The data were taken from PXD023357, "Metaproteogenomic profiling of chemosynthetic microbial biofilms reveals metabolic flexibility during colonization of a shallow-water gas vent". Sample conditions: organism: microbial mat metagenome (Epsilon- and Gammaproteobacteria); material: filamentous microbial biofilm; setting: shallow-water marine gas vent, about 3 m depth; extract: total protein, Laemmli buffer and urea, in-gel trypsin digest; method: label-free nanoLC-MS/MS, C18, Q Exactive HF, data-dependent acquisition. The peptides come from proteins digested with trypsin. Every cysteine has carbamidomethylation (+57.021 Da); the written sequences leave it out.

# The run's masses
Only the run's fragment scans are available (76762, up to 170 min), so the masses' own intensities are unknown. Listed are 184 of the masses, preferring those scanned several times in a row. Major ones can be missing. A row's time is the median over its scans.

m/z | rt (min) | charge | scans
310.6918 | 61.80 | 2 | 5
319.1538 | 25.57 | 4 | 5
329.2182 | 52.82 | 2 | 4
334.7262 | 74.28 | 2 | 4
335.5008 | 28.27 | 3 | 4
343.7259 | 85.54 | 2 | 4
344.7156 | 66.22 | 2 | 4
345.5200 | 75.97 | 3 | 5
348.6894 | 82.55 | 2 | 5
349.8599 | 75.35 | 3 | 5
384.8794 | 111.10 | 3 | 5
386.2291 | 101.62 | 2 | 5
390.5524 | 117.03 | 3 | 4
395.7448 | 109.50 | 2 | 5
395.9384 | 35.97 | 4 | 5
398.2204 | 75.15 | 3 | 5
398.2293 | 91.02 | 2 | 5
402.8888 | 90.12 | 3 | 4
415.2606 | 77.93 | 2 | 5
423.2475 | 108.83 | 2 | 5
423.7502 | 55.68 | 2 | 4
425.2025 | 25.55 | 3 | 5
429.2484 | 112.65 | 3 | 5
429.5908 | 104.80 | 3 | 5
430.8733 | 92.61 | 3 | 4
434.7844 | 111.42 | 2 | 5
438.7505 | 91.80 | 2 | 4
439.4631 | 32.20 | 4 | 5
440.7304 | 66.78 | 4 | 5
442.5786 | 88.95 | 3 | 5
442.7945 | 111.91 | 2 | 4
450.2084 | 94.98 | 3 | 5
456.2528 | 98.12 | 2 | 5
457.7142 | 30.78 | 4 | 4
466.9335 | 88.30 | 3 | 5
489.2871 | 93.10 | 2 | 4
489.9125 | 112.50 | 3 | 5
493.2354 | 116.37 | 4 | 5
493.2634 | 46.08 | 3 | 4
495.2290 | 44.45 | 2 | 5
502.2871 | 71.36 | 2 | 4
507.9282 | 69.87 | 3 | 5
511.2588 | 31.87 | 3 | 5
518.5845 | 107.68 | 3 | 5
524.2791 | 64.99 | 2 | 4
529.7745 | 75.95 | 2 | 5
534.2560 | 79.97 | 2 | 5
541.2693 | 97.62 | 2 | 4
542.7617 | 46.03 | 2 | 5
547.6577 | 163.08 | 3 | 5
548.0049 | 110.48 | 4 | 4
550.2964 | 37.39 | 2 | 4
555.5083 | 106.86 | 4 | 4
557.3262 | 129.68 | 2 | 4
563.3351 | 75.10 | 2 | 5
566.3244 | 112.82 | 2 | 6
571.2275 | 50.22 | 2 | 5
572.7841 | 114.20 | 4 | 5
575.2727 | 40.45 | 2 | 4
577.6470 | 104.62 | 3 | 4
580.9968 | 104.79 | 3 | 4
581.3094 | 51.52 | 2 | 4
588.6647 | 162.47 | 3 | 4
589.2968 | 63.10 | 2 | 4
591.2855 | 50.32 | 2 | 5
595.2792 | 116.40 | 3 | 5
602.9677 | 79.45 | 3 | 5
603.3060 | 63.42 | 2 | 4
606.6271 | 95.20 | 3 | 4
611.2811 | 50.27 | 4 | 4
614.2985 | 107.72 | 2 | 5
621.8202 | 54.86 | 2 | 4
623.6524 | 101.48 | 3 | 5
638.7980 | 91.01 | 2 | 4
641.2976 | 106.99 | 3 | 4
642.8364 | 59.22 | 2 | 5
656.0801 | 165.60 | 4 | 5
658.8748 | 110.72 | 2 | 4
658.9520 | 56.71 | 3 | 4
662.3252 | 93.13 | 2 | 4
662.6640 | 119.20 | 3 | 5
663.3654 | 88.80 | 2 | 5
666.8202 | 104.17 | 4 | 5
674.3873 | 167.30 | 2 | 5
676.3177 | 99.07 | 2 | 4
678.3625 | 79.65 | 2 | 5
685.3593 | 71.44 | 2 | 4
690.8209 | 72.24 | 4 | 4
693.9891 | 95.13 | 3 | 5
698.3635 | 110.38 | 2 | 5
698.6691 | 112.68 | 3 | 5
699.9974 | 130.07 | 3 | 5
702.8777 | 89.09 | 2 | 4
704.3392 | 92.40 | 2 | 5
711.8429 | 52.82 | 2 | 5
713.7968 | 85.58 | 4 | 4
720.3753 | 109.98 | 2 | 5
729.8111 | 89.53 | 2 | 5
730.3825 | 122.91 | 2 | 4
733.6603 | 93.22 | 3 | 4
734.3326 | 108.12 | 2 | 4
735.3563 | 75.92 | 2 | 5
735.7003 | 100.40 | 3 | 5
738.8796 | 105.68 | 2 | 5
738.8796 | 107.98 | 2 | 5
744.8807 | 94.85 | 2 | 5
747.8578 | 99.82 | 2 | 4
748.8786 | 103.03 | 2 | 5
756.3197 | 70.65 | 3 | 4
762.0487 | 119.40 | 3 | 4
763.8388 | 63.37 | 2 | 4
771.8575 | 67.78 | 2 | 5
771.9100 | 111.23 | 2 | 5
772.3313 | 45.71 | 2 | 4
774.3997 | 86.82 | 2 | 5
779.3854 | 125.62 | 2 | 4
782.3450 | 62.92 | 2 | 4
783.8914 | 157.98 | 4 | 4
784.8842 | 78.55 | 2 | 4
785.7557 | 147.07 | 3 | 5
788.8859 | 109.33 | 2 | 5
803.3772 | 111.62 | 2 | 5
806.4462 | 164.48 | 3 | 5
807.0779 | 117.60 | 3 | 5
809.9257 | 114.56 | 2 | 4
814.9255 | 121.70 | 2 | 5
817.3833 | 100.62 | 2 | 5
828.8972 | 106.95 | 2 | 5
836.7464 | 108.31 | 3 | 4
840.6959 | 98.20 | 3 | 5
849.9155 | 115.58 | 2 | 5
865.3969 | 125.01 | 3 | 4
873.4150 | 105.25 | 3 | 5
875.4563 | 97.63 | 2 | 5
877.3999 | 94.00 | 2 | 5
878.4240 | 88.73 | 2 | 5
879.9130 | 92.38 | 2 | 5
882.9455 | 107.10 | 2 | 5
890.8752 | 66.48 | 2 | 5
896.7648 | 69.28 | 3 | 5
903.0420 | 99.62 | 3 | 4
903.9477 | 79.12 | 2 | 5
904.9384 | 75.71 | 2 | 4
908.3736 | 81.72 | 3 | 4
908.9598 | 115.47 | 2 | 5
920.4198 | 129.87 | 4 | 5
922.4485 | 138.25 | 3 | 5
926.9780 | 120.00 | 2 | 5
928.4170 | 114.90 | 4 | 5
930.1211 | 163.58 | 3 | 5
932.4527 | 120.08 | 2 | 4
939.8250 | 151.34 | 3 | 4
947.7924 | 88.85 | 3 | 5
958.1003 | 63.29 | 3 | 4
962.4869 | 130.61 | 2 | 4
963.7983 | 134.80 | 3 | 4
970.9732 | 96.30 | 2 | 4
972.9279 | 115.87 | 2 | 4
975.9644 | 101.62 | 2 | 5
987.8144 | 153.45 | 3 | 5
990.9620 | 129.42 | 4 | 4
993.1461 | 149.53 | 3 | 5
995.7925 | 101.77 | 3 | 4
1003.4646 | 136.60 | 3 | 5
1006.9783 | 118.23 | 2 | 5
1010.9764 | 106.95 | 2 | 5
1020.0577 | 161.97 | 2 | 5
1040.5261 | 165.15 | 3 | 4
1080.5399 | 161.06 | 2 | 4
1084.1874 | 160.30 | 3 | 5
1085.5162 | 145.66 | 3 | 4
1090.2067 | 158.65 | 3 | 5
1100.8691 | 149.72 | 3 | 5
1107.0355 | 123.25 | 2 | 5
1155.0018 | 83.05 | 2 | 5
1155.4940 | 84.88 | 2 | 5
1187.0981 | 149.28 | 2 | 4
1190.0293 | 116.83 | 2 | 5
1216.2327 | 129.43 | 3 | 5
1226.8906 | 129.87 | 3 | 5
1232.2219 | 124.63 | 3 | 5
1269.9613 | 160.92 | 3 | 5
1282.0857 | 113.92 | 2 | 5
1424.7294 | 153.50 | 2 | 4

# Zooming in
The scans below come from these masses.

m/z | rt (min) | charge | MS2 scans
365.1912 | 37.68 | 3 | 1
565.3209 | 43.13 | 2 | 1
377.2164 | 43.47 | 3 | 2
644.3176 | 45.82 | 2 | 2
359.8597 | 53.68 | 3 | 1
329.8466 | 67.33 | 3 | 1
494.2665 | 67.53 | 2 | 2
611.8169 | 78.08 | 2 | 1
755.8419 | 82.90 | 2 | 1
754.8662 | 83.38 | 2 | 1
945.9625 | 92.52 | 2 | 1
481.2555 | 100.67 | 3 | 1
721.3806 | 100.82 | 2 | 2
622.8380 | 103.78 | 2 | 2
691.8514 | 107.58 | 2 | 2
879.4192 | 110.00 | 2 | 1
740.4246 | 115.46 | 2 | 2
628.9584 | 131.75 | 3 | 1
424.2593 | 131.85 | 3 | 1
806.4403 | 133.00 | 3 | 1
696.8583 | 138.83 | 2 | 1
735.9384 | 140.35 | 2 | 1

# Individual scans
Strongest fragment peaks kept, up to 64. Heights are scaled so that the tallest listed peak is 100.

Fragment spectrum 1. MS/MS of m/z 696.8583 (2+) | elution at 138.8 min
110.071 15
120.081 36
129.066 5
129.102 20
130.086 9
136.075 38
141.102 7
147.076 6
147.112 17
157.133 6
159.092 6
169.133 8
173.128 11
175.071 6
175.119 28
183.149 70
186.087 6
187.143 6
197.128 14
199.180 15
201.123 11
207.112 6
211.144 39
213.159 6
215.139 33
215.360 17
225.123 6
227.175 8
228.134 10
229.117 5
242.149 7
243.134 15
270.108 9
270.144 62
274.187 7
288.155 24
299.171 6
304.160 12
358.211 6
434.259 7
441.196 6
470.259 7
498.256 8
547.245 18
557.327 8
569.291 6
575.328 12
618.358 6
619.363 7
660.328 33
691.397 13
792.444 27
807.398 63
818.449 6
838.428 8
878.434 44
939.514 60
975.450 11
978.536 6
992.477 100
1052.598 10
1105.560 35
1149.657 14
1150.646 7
Fragment annotation: 175.12 y1 +R; 304.16 y2 +E; 547.25 y4 +NE; 660.33 y5 +L; 807.40 y6 +F; 878.43 y7 +A; 992.48 y8 +N; 1105.56 y9 +L; 175.07 b2 +SS; 288.16 b3 +L; 975.45 y8-NH3; 270.14 b3-H2O; 498.26 b5-NH3; 569.29 b6-NH3; 147.08 a2; 173.13 internal SL-CO; 186.09 internal NA; 199.18 internal LL-CO; 201.12 internal SL; 227.18 internal LL; 228.13 internal LN; 299.17 internal LNA; 120.08 immonium F
Proposed sequence: SSLLNAFLNEER
Match confidence: 99%
Also possible: n/a

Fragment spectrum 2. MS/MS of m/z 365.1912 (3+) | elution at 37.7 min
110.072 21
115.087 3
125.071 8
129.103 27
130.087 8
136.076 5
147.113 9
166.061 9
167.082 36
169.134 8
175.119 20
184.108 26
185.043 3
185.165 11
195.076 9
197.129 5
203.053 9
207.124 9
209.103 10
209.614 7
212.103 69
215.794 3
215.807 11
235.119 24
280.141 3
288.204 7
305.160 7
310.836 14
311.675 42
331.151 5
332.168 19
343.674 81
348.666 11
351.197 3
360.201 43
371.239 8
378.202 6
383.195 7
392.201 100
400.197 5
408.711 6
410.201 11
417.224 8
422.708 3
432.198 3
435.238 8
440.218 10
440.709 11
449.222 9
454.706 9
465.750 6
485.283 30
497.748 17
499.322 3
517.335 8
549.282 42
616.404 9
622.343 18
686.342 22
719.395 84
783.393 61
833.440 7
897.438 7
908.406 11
Fragment annotation: 175.12 y1 +R; 288.20 y2 +I; 435.24 y3 +M[Oxidation]; 549.28 y4 +N; 686.34 y5 +H; 343.67 y5^2+; 783.39 y6 +P; 392.20 y6^2+; 897.44 y7 +N; 449.22 y7^2+; 497.75 y8^2+ +P; 332.17 y8^3+; 197.13 b2 +VP; 371.24 y3-CH4SO; 485.28 y4-CH4SO; 622.34 y5-CH4SO; 311.68 y5-CH4SO^2+; 719.40 y6-CH4SO; 360.20 y6-CH4SO^2+; 833.44 y7-CH4SO; 417.22 y7-CH4SO^2+; 440.71 y7-NH3^2+; 465.75 y8-CH4SO^2+; 169.13 a2; 110.07 immonium H
Proposed sequence: VPNPHNM[Oxidation]IR
Match confidence: 99%
Also possible: n/a

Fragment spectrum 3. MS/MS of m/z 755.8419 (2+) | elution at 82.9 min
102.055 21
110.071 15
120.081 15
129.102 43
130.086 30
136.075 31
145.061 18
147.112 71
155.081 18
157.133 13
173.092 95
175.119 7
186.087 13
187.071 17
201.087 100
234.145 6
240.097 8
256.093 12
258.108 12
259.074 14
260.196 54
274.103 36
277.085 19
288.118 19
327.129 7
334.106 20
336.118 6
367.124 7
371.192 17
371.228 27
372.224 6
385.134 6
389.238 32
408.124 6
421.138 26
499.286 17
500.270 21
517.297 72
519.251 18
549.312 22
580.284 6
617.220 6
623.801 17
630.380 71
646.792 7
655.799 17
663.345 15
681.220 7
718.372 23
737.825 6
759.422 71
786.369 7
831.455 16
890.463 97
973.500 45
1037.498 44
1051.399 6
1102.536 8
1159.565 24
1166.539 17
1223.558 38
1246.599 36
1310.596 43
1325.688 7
Fragment annotation: 147.11 y1 +K; 260.20 y2 +L; 389.24 y3 +E; 517.30 y4 +Q; 630.38 y5 +I; 1223.56 y10; 1310.60 y11 +S; 655.80 y11^2+; 201.09 b2 +AE; 288.12 b3 +S; 129.10 y1-H2O; 130.09 y1-NH3; 371.23 y3-H2O; 499.29 y4-H2O; 500.27 y4-NH3; 1159.57 y10-CH4SO; 1246.60 y11-CH4SO; 623.80 y11-CH4SO^2+; 646.79 y11-H2O^2+; 385.13 b4-H2O; 173.09 a2; 240.10 internal QE-H2O; 258.11 internal QE; 259.07 internal EM[Oxidation]-H2O; 277.09 internal EM[Oxidation]; 371.19 internal IQE; 408.12 internal EM[Oxidation]M; 102.06 immonium E
Proposed sequence: AESS[Formyl]EM[Oxidation]MAIQELK
Match confidence: 55%
Also possible: AESS[Formyl]EMM[Oxidation]AIQELK (confidence 35%)
The doubt is over which residue is modified.

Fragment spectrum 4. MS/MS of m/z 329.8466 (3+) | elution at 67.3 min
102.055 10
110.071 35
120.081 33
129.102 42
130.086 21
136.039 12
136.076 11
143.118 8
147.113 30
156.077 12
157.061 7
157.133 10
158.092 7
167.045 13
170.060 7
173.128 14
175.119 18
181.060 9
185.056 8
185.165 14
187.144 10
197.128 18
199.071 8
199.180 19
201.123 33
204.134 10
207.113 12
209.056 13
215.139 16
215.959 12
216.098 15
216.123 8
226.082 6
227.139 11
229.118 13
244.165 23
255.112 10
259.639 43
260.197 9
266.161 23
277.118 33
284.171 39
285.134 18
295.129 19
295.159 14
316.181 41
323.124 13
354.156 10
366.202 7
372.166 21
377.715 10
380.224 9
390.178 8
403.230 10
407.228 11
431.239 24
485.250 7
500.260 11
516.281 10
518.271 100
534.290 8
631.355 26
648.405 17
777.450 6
Fragment annotation: 147.11 y1 +K; 284.17 y2 +H; 431.24 y3 +F; 216.12 y3^2+; 518.27 y4 +S; 259.64 y4^2+; 631.36 y5 +L; 316.18 y5^2+; 129.10 y1-H2O; 130.09 y1-NH3; 266.16 y2-H2O; 500.26 y4-H2O; 226.08 b2-H2O; 216.10 a2; 354.16 internal SFH-H2O; 372.17 internal SFH; 485.25 internal LSFH; 102.06 immonium E; 110.07 immonium H; 120.08 immonium F
Proposed sequence: NEILSFHK
Match confidence: 98%
Also possible: n/a

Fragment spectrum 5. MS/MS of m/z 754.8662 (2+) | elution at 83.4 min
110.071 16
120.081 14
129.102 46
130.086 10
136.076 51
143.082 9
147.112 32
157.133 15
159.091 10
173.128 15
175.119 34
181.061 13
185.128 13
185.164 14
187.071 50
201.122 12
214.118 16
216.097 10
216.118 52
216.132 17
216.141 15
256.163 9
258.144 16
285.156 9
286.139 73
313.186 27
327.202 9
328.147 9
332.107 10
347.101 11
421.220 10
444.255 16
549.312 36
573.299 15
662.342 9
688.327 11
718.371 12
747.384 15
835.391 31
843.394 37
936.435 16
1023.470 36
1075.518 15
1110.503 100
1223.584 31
Fragment annotation: 175.12 y1 +R; 444.26 y4 +PAT; 688.33 y6 +DE; 835.39 y7 +F; 1023.47 y9 +ST; 1110.50 y10 +S; 1223.58 y11 +I; 187.07 b2 +GE; 286.14 b3 +V; 936.44 b9; 258.14 a3; 173.13 internal IS-CO; 201.12 internal IS; 120.08 immonium F
Proposed sequence: GEVISSTFDEPATR
Match confidence: 99%
Also possible: n/a

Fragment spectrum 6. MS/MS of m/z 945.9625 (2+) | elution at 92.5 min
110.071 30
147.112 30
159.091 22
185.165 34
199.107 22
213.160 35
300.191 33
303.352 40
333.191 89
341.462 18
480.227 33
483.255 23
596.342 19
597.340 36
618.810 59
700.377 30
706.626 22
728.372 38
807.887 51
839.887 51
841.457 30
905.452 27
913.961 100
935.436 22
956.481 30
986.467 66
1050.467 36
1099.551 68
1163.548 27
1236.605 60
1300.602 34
Fragment annotation: -
Proposed sequence: no peptide assigned

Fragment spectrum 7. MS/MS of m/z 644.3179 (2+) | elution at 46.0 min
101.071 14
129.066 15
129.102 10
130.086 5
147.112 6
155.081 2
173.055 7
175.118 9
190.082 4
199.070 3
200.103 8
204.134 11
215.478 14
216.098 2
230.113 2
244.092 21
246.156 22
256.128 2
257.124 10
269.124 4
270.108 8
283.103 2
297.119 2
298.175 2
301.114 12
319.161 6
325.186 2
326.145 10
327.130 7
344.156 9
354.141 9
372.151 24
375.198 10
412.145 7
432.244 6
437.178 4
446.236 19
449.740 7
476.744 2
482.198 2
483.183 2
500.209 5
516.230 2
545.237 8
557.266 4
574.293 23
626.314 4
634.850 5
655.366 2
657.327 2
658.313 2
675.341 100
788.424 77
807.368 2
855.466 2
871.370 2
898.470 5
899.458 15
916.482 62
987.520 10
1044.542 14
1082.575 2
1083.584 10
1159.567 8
Fragment annotation: 175.12 y1 +R; 788.42 y7; 916.48 y8 +Q; 1044.54 y9 +Q; 1159.57 y10 +D; 129.07 b2 +GA; 244.09 b3 +D; 372.15 b4 +Q; 500.21 b5 +Q; 898.47 y8-H2O; 899.46 y8-NH3; 449.74 y8-H2O^2+; 354.14 b4-H2O; 482.20 b5-H2O; 483.18 b5-NH3; 101.07 a2; 216.10 a3; 344.16 a4; 200.10 internal QA; 257.12 internal QQ
Proposed sequence: GADQQAELNVSR
Match confidence: 90%
Also possible: n/a

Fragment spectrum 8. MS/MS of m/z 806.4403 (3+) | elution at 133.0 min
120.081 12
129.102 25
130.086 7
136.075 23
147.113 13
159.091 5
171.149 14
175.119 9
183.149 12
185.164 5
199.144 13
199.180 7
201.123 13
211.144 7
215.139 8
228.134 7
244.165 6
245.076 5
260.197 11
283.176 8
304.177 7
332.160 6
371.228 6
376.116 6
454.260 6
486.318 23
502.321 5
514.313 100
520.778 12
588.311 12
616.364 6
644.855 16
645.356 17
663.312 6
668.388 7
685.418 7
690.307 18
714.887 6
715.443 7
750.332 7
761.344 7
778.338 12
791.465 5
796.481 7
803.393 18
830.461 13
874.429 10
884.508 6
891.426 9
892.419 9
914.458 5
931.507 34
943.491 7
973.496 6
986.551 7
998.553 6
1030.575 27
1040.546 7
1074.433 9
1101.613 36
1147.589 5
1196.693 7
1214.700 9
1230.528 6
Fragment annotation: 147.11 y1 +K; 260.20 y2 +I; 502.32 y4 +LE; 616.36 y5 +N; 830.46 y7 +DV; 931.51 y8 +T; 1030.58 y9 +V; 1101.61 y10 +A; 1214.70 y11 +I; 304.18 b2 +RF; 514.31 b4 +PI; 668.39 b6 +PG; 796.48 b7 +K; 1040.55 b9 +ED; 520.78 b9^2+; 129.10 y1-H2O; 130.09 y1-NH3; 371.23 y3-H2O; 1196.69 y11-H2O; 943.49 y17-H2O^2+; 454.26 b8-H2O^2+; 486.32 a4; 183.15 internal PI-CO; 201.12 internal VT; 211.14 internal PI; 228.13 internal NL; 245.08 internal ED; 283.18 internal PGK; 690.31 internal PGKEDY; 120.08 immonium F; 136.08 immonium Y
Proposed sequence: RFPIPGKEDYIAVTDVNLEIK
Match confidence: 99%
Also possible: n/a

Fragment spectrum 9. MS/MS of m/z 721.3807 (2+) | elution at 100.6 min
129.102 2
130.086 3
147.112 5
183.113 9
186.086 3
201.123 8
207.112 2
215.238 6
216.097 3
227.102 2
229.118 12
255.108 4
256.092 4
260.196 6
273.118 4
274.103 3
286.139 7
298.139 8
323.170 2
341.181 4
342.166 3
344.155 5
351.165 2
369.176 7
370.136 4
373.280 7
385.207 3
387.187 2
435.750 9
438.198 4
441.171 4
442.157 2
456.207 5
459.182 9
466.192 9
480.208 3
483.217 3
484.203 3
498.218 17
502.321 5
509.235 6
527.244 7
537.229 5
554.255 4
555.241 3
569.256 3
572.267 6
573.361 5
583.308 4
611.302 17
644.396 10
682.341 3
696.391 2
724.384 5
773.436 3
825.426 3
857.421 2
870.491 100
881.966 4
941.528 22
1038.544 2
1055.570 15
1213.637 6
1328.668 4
Fragment annotation: 147.11 y1 +K; 260.20 y2 +L; 373.28 y3 +I; 502.32 y4 +E; 573.36 y5 +A; 644.40 y6 +A; 773.44 y7 +E; 870.49 y8 +P; 435.75 y8^2+; 941.53 y9 +A; 1055.57 y10 +N; 1213.64 y12 +GT; 1328.67 y13 +D; 229.12 b2 +LD; 286.14 b3 +G; 387.19 b4 +T; 572.27 b6 +NA; 129.10 y1-H2O; 130.09 y1-NH3; 1038.54 y10-NH3; 369.18 b4-H2O; 483.22 b5-H2O; 484.20 b5-NH3; 554.26 b6-H2O; 555.24 b6-NH3; 201.12 a2; 186.09 internal NA; 216.10 internal TN; 227.10 internal PE; 255.11 internal GTN-H2O; 256.09 internal DGT-H2O; 273.12 internal GTN; 274.10 internal DGT; 298.14 internal APE; 344.16 internal GTNA; 385.21 internal AAEI; 498.22 internal PEAAE; 611.30 internal PEAAEI
Proposed sequence: LDGTNAPEAAEILK
Match confidence: 99%
Also possible: n/a

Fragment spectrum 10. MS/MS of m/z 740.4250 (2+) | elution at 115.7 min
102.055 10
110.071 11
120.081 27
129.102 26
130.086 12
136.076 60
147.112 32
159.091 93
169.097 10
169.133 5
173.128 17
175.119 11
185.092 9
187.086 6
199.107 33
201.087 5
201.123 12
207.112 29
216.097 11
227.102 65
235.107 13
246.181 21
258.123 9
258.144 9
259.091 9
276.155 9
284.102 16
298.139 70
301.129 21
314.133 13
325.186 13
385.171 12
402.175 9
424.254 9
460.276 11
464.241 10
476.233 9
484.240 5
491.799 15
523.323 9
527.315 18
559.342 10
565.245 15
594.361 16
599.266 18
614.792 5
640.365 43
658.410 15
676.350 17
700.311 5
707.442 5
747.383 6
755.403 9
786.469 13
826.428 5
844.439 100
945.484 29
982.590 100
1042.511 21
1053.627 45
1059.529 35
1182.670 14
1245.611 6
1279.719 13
Fragment annotation: 147.11 y1 +K; 276.16 y2 +E; 460.28 y4 +AI; 559.34 y5 +V; 658.41 y6 +V; 786.47 y7 +Q; 982.59 y9 +PV; 491.80 y9^2+; 1053.63 y10 +A; 527.32 y10^2+; 1182.67 y11 +E; 1279.72 y12 +P; 640.37 y12^2+; 201.12 b2 +IS; 129.10 y1-H2O; 130.09 y1-NH3; 258.14 y2-H2O; 173.13 a2; 298.14 internal PEA; 314.13 internal SPE; 325.19 internal PVQ; 385.17 internal SPEA; 424.25 internal PVQV; 523.32 internal PVQVV; 594.36 internal PVQVVA; 102.06 immonium E
Proposed sequence: ISPEAPVQVVAIEK
Match confidence: 99%
Also possible: n/a

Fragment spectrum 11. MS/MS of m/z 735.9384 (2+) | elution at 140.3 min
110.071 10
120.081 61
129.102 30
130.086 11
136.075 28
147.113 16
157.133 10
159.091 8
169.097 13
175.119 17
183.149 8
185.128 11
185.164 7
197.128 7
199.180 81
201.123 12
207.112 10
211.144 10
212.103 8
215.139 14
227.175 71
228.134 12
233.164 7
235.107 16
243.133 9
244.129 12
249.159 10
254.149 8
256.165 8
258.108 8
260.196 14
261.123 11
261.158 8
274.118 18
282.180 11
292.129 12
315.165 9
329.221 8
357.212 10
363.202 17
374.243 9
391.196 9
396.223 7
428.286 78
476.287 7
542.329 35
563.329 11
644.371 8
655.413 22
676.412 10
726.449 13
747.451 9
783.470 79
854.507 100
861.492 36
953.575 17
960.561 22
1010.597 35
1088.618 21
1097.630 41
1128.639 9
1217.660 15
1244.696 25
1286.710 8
Fragment annotation: 147.11 y1 +K; 260.20 y2 +L; 428.29 y4 +PA; 542.33 y5 +N; 655.41 y6 +I; 726.45 y7 +A; 783.47 y8 +G; 854.51 y9 +A; 953.58 y10 +V; 1010.60 y11 +G; 1097.63 y12 +S; 1244.70 y13 +F; 227.18 b2 +LL; 374.24 b3 +F; 129.10 y1-H2O; 130.09 y1-NH3; 199.18 a2; 157.13 internal AI-CO; 169.10 internal PA; 185.13 internal AI; 207.11 internal FS-CO; 212.10 internal NP; 228.13 internal IN; 233.16 internal LF-CO; 235.11 internal FS; 244.13 internal SGV; 261.16 internal LF; 274.12 internal FSG-H2O; 282.18 internal PAL; 292.13 internal FSG; 315.17 internal SGVA; 391.20 internal FSGV; 396.22 internal AINP; 120.08 immonium F
Proposed sequence: LLFSGVAGAINPALK
Match confidence: 99%
Also possible: n/a

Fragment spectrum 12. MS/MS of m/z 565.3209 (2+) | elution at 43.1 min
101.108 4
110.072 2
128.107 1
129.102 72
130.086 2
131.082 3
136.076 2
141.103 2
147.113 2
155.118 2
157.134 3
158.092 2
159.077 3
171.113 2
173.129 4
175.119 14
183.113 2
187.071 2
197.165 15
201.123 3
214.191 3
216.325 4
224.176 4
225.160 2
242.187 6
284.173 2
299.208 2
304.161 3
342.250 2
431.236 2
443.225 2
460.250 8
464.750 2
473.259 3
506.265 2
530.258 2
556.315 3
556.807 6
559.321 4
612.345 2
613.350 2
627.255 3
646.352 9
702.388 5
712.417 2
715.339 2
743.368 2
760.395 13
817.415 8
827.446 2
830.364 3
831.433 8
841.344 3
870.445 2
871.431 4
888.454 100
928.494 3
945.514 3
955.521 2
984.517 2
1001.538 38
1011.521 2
Fragment annotation: 175.12 y1 +R; 304.16 y2 +E; 460.25 y4 +GV; 559.32 y5 +V; 646.35 y6 +S; 760.40 y7 +N; 831.43 y8 +A; 888.45 y9 +G; 1001.54 y10 +I; 242.19 b2 +KI; 299.21 b3 +G; 955.52 b10; 158.09 y1-NH3; 443.23 y4-NH3; 743.37 y7-NH3; 870.45 y9-H2O; 871.43 y9-NH3; 984.52 y10-NH3; 224.18 b2-H2O; 225.16 b2-NH3; 101.11 a1; 214.19 a2; 556.32 precursor-H2O^2+; 556.81 precursor-NH3^2+; 171.11 internal IG
Proposed sequence: KIGANSVGVER
Match confidence: 99%
Also possible: n/a

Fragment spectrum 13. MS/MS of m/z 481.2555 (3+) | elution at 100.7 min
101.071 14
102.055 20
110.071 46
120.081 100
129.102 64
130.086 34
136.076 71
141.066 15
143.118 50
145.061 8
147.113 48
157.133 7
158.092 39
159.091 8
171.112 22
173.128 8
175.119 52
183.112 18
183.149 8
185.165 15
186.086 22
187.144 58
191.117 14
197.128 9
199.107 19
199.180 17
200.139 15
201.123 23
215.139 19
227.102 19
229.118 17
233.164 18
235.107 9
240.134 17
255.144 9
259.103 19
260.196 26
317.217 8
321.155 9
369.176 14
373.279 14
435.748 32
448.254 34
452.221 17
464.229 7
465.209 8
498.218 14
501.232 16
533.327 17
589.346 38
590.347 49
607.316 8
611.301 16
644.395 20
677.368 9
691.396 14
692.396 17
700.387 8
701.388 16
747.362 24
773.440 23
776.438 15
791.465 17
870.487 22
The same neutral mass as scan 9, at another charge and at about the same time. Shared peaks include scan 9's b2, y1, y2, y3, y6, y7, y8 and y8^2+.
Fragment annotation: 147.11 y1 +K; 260.20 y2 +L; 373.28 y3 +I; 187.14 y3^2+; 644.40 y6 +AAE; 773.44 y7 +E; 870.49 y8 +P; 435.75 y8^2+; 607.32 y12^2+; 229.12 b2 +LD; 501.23 b5 +GTN; 129.10 y1-H2O; 130.09 y1-NH3; 369.18 b4-H2O; 201.12 a2; 498.22 internal PEAAE; 611.30 internal PEAAEI; 102.06 immonium E
Proposed sequence: LDGTNAPEAAEILK
Match confidence: 99%
Also possible: n/a

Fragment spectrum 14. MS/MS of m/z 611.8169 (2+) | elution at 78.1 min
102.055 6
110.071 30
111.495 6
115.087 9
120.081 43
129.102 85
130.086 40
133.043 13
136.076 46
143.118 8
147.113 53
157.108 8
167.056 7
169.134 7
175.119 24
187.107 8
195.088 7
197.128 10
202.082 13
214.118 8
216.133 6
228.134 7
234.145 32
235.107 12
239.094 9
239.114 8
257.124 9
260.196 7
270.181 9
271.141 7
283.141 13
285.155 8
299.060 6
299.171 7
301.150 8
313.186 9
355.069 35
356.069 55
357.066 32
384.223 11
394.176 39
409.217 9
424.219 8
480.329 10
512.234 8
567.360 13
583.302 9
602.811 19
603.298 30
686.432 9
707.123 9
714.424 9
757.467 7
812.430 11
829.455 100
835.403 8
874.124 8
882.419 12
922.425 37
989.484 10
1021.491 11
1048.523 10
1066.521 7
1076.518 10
Fragment annotation: 147.11 y1 +K; 234.15 y2 +S; 394.18 y3 +C; 1066.52 y9; 480.33 b4; 567.36 b5 +S; 714.42 b6 +F; 829.46 b7 +D; 989.48 b8 +C; 1076.52 b9 +S; 129.10 y1-H2O; 130.09 y1-NH3; 216.13 y2-H2O; 812.43 b7-NH3; 686.43 a6; 1048.52 a9; 602.81 precursor-H2O^2+; 603.30 precursor-NH3^2+; 120.08 immonium F; 133.04 immonium C(cam)
Proposed sequence: RPILSFDCSK
Match confidence: 99%
Also possible: n/a

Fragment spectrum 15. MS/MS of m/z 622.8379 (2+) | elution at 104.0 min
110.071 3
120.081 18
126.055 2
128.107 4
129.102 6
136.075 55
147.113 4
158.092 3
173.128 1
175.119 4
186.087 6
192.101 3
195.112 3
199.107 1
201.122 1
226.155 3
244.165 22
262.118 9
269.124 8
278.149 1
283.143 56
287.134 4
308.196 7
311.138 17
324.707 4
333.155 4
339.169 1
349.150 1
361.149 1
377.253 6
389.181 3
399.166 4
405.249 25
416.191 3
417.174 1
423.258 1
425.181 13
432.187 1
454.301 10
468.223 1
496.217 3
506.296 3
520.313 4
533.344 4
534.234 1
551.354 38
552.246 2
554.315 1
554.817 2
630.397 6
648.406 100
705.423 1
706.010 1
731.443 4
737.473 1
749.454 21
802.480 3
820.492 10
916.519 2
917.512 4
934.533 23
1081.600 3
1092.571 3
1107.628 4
Fragment annotation: 147.11 y1 +K; 244.17 y2 +P; 454.30 y4 +PL; 551.35 y5 +P; 648.41 y6 +P; 324.71 y6^2+; 749.45 y7 +T; 820.49 y8 +A; 934.53 y9 +N; 1081.60 y10 +F; 311.14 b2 +YF; 425.18 b3 +N; 496.22 b4 +A; 129.10 y1-H2O; 226.16 y2-H2O; 731.44 y7-H2O; 802.48 y8-H2O; 916.52 y9-H2O; 917.51 y9-NH3; 283.14 a2; 468.22 a4; 158.09 internal NA-CO; 186.09 internal NA; 195.11 internal PP; 199.11 internal TP; 262.12 internal FN; 269.12 internal NAT-H2O; 287.13 internal NAT; 308.20 internal PPL; 333.16 internal FNA; 405.25 internal PPPL; 120.08 immonium F; 136.08 immonium Y
Proposed sequence: YFNATPPPLPK
Match confidence: 99%
Also possible: n/a

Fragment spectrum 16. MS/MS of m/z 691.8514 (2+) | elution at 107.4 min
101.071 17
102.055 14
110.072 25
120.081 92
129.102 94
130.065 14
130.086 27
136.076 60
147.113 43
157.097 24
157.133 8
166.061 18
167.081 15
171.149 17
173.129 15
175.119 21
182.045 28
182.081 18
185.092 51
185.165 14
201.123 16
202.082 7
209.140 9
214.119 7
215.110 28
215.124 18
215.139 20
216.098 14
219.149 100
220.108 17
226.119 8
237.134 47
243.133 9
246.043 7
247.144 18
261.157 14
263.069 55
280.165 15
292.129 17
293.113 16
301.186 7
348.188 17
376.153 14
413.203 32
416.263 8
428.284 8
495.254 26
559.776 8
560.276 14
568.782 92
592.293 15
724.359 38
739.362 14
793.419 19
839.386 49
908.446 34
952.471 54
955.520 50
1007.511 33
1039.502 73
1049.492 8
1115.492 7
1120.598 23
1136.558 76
Fragment annotation: 147.11 y1 +K; 261.16 y2 +N; 348.19 y3 +S; 495.25 y4 +F; 724.36 y6 +TQ; 839.39 y7 +D; 952.47 y8 +L; 1039.50 y9 +S; 1136.56 y10 +P; 568.78 y10^2+; 247.14 b2 +FV; 129.10 y1-H2O; 130.09 y1-NH3; 559.78 y10-H2O^2+; 560.28 y10-NH3^2+; 219.15 a2; 157.10 internal PS-CO; 167.08 internal PS-H2O; 173.13 internal SL-CO; 185.09 internal PS; 201.12 internal SL; 202.08 internal SN; 413.20 internal PSLD; 101.07 immonium Q; 120.08 immonium F
Proposed sequence: FVPSLDTQFSNK
Match confidence: 99%
Also possible: n/a

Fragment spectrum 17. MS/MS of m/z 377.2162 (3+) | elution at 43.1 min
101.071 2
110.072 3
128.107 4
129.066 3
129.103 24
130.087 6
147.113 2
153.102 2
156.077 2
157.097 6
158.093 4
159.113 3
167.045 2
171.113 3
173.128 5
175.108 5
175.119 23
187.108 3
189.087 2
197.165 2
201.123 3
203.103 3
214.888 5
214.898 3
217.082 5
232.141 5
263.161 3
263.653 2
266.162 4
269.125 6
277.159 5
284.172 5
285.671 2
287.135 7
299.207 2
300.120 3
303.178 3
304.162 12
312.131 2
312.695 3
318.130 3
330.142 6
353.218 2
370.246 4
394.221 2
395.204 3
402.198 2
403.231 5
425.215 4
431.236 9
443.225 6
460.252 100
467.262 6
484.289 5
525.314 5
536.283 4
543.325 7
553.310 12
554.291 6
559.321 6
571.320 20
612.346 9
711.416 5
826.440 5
Same neutral mass as scan 12, at another charge and at about the same time. The peaks in common include that scan's b3, y1, y2, y4 and y5.
Fragment annotation: 175.12 y1 +R; 304.16 y2 +E; 403.23 y3 +V; 460.25 y4 +G; 559.32 y5 +V; 299.21 b3 +KIG; 370.25 b4 +A; 484.29 b5 +N; 571.32 b6 +S; 158.09 y1-NH3; 287.14 y2-NH3; 443.23 y4-NH3; 353.22 b4-NH3; 467.26 b5-NH3; 553.31 b6-H2O; 554.29 b6-NH3; 277.16 b6-H2O^2+; 543.33 a6; 101.07 internal GA-CO; 129.07 internal GA; 129.10 internal VG-CO; 157.10 internal VG; 159.11 internal SV-CO; 171.11 internal IG; 187.11 internal SV; 330.14 internal GANS
Proposed sequence: KIGANSVGVER
Match confidence: 99%
Also possible: n/a

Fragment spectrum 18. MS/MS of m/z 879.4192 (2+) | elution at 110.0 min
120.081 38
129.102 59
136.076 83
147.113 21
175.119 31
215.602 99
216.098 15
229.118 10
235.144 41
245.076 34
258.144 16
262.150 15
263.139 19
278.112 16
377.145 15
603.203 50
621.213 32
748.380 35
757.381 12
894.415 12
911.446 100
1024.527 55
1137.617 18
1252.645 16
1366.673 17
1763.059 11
Fragment annotation: 147.11 y1 +K; 748.38 y6; 911.45 y7 +Y; 1024.53 y8 +I; 1137.62 y9 +L; 1252.65 y10 +D; 1366.67 y11 +N; 757.38 y12^2+ +F; 245.08 b2 +ED; 621.21 b5 +FND; 129.10 y1-H2O; 258.14 y2-H2O; 894.42 y7-NH3; 603.20 b5-H2O; 216.10 internal NT; 229.12 internal DL; 278.11 internal YN; 377.15 internal DFN; 120.08 immonium F; 136.08 immonium Y
Proposed sequence: EDFNDLIYNTEKEK
Match confidence: 90%
Also possible: n/a

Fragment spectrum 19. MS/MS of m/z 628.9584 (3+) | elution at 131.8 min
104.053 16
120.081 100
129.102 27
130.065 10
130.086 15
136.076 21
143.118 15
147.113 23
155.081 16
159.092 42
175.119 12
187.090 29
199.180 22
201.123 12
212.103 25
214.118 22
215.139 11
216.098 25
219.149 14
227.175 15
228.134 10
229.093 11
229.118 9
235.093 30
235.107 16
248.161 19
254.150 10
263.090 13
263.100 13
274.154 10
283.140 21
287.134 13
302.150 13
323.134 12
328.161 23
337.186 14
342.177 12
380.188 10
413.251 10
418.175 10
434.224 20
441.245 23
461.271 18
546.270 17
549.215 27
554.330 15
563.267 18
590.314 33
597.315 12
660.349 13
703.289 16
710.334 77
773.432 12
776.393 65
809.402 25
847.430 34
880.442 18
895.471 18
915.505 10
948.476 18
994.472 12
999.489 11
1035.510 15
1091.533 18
Fragment annotation: 147.11 y1 +K; 461.27 y4 +NSL; 590.31 y5 +E; 776.39 y6 +W; 847.43 y7 +A; 948.48 y8 +T; 1035.51 y9 +S; 549.22 b5; 703.29 b7 +PG; 129.10 y1-H2O; 130.09 y1-NH3; 380.19 y6-NH3^2+; 302.15 internal PGF; 104.05 immonium M; 120.08 immonium F; 159.09 immonium W
Proposed sequence: M[Oxidation]MAQAPGFSTAWENSLK
Match confidence: 55%
Also possible: MM[Oxidation]AQAPGFSTAWENSLK (confidence 45%)
The doubt is over which residue is modified.

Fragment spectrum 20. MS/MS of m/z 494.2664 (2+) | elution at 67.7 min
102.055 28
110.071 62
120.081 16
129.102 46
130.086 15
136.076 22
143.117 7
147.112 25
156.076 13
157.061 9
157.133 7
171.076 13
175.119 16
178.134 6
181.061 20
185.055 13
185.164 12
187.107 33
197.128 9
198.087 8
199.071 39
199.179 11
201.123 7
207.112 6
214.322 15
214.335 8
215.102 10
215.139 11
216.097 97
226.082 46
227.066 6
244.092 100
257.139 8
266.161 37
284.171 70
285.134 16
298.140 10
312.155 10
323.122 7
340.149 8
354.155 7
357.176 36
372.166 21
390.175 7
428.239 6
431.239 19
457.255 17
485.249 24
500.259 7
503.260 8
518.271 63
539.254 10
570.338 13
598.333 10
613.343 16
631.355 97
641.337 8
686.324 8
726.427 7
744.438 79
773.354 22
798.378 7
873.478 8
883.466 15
Same neutral mass as scan 4, in a different charge state and at about the same time. Shared peaks include that scan's y1, y2, y3, y4 and y5.
Fragment annotation: 147.11 y1 +K; 284.17 y2 +H; 431.24 y3 +F; 518.27 y4 +S; 631.36 y5 +L; 744.44 y6 +I; 873.48 y7 +E; 244.09 b2 +NE; 357.18 b3 +I; 129.10 y1-H2O; 130.09 y1-NH3; 266.16 y2-H2O; 500.26 y4-H2O; 613.34 y5-H2O; 726.43 y6-H2O; 428.24 y7-H2O^2+; 226.08 b2-H2O; 227.07 b2-NH3; 340.15 b3-NH3; 216.10 a2; 201.12 internal LS; 257.14 internal FH-CO; 285.13 internal FH; 354.16 internal SFH-H2O; 372.17 internal SFH; 485.25 internal LSFH; 102.06 immonium E; 110.07 immonium H; 120.08 immonium F
Proposed sequence: NEILSFHK
Match confidence: 99%
Also possible: n/a

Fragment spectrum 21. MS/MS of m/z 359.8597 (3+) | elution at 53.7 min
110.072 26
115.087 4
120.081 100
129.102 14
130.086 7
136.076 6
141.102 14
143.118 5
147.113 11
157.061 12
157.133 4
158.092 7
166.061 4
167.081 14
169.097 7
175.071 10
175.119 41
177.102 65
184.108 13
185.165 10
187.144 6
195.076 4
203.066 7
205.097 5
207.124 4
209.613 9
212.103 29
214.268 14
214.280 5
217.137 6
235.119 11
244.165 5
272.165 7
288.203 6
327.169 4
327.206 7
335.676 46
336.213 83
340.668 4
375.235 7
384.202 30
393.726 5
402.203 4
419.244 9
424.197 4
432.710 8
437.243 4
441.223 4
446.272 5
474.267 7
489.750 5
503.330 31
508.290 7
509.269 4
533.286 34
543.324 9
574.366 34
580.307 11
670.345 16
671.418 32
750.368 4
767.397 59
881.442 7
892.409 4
Compared with scan 2, the neutral mass is about 15.99 Da lighter. Shared peaks include scan 2's y1 and y2. Shifted by that mass, divided by the ion's charge: that scan's y3 to 419.24, y4 to 533.29, y5 to 670.35, y5^2+ to 335.68, y6 to 767.40.
Fragment annotation: 175.12 y1 +R; 288.20 y2 +I; 419.24 y3 +M; 533.29 y4 +N; 670.35 y5 +H; 335.68 y5^2+; 767.40 y6 +P; 384.20 y6^2+; 881.44 y7 +N; 441.22 y7^2+; 489.75 y8^2+ +P; 158.09 y1-NH3; 750.37 y6-NH3; 432.71 y7-NH3^2+; 110.07 immonium H
Proposed sequence: VPNPHNMIR
Match confidence: 99%
Also possible: n/a

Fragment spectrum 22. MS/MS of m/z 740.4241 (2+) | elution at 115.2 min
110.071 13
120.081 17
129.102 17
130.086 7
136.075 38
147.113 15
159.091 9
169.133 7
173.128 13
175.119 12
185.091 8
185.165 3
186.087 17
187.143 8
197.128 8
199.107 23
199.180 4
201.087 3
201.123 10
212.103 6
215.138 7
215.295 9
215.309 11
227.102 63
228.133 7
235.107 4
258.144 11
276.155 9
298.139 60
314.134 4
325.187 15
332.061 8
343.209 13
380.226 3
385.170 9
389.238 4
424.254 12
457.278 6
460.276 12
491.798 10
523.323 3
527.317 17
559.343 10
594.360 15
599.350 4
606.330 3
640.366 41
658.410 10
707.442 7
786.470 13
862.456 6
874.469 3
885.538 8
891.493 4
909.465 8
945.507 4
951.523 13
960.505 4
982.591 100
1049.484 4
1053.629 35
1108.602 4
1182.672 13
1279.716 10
Same precursor as scan 10 and at about the same time. The peaks in common include that scan's y7, y9, y9^2+, y10, y10^2+, y11, y12 and y12^2+.
Fragment annotation: 147.11 y1 +K; 276.16 y2 +E; 389.24 y3 +I; 460.28 y4 +A; 559.34 y5 +V; 658.41 y6 +V; 786.47 y7 +Q; 885.54 y8 +V; 982.59 y9 +P; 491.80 y9^2+; 1053.63 y10 +A; 527.32 y10^2+; 1182.67 y11 +E; 1279.72 y12 +P; 640.37 y12^2+; 201.12 b2 +IS; 129.10 y1-H2O; 130.09 y1-NH3; 258.14 y2-H2O; 173.13 a2; 169.13 internal PV-CO; 185.09 internal SP; 197.13 internal PV; 199.11 internal PE-CO; 201.09 internal EA; 227.10 internal PE; 228.13 internal VQ; 298.14 internal PEA; 314.13 internal SPE; 325.19 internal PVQ; 385.17 internal SPEA; 424.25 internal PVQV; 523.32 internal PVQVV; 594.36 internal PVQVVA
Proposed sequence: ISPEAPVQVVAIEK
Match confidence: 99%
Also possible: n/a

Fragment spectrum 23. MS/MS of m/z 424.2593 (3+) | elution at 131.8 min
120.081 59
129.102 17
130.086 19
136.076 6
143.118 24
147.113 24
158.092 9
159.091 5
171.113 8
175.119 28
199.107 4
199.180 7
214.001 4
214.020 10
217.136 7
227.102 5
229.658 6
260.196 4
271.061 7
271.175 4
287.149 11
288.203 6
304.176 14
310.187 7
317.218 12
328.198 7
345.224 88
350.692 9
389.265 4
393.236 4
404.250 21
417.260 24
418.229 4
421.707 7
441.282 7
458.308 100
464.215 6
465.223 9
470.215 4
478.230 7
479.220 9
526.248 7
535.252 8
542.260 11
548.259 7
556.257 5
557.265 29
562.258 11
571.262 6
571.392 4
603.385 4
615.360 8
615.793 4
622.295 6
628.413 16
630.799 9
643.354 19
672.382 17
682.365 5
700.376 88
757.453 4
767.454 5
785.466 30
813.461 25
Fragment annotation: 175.12 y1 +R; 288.20 y2 +I; 345.22 y3 +G; 458.31 y4 +I; 229.66 y4^2+; 571.39 y5 +I; 628.41 y6 +G; 757.45 y7 +E; 304.18 b2 +FR; 417.26 b3 +I; 643.35 b5 +PE; 700.38 b6 +G; 350.69 b6^2+; 813.46 b7 +I; 158.09 y1-NH3; 271.18 y2-NH3; 328.20 y3-NH3; 441.28 y4-NH3; 287.15 b2-NH3; 682.37 b6-H2O; 389.27 a3; 615.36 a5; 672.38 a6; 785.47 a7; 143.12 internal GI-CO; 171.11 internal GI; 199.11 internal PE-CO; 227.10 internal PE; 120.08 immonium F
Proposed sequence: FRIPEGIIGIR
Match confidence: 99%
Also possible: n/a

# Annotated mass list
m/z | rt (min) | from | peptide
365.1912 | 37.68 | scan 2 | VPNPHNM[Oxidation]IR
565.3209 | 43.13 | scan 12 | KIGANSVGVER
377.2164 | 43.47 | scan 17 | KIGANSVGVER
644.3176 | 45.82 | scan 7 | GADQQAELNVSR
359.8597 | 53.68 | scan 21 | VPNPHNMIR
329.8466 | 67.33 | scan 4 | NEILSFHK
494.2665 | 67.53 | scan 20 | NEILSFHK
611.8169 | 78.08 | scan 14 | RPILSFDCSK
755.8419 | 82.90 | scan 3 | AESS[Formyl]EM[Oxidation]MAIQELK (site uncertain)
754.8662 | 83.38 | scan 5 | GEVISSTFDEPATR
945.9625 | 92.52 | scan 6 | no label
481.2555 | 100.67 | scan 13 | LDGTNAPEAAEILK
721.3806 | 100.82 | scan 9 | LDGTNAPEAAEILK
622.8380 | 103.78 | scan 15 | YFNATPPPLPK
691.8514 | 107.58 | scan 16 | FVPSLDTQFSNK
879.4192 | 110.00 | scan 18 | EDFNDLIYNTEKEK
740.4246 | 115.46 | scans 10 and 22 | ISPEAPVQVVAIEK
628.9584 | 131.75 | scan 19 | M[Oxidation]MAQAPGFSTAWENSLK (site uncertain)
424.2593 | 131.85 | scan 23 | FRIPEGIIGIR
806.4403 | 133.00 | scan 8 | RFPIPGKEDYIAVTDVNLEIK
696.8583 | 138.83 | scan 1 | SSLLNAFLNEER
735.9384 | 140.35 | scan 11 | LLFSGVAGAINPALK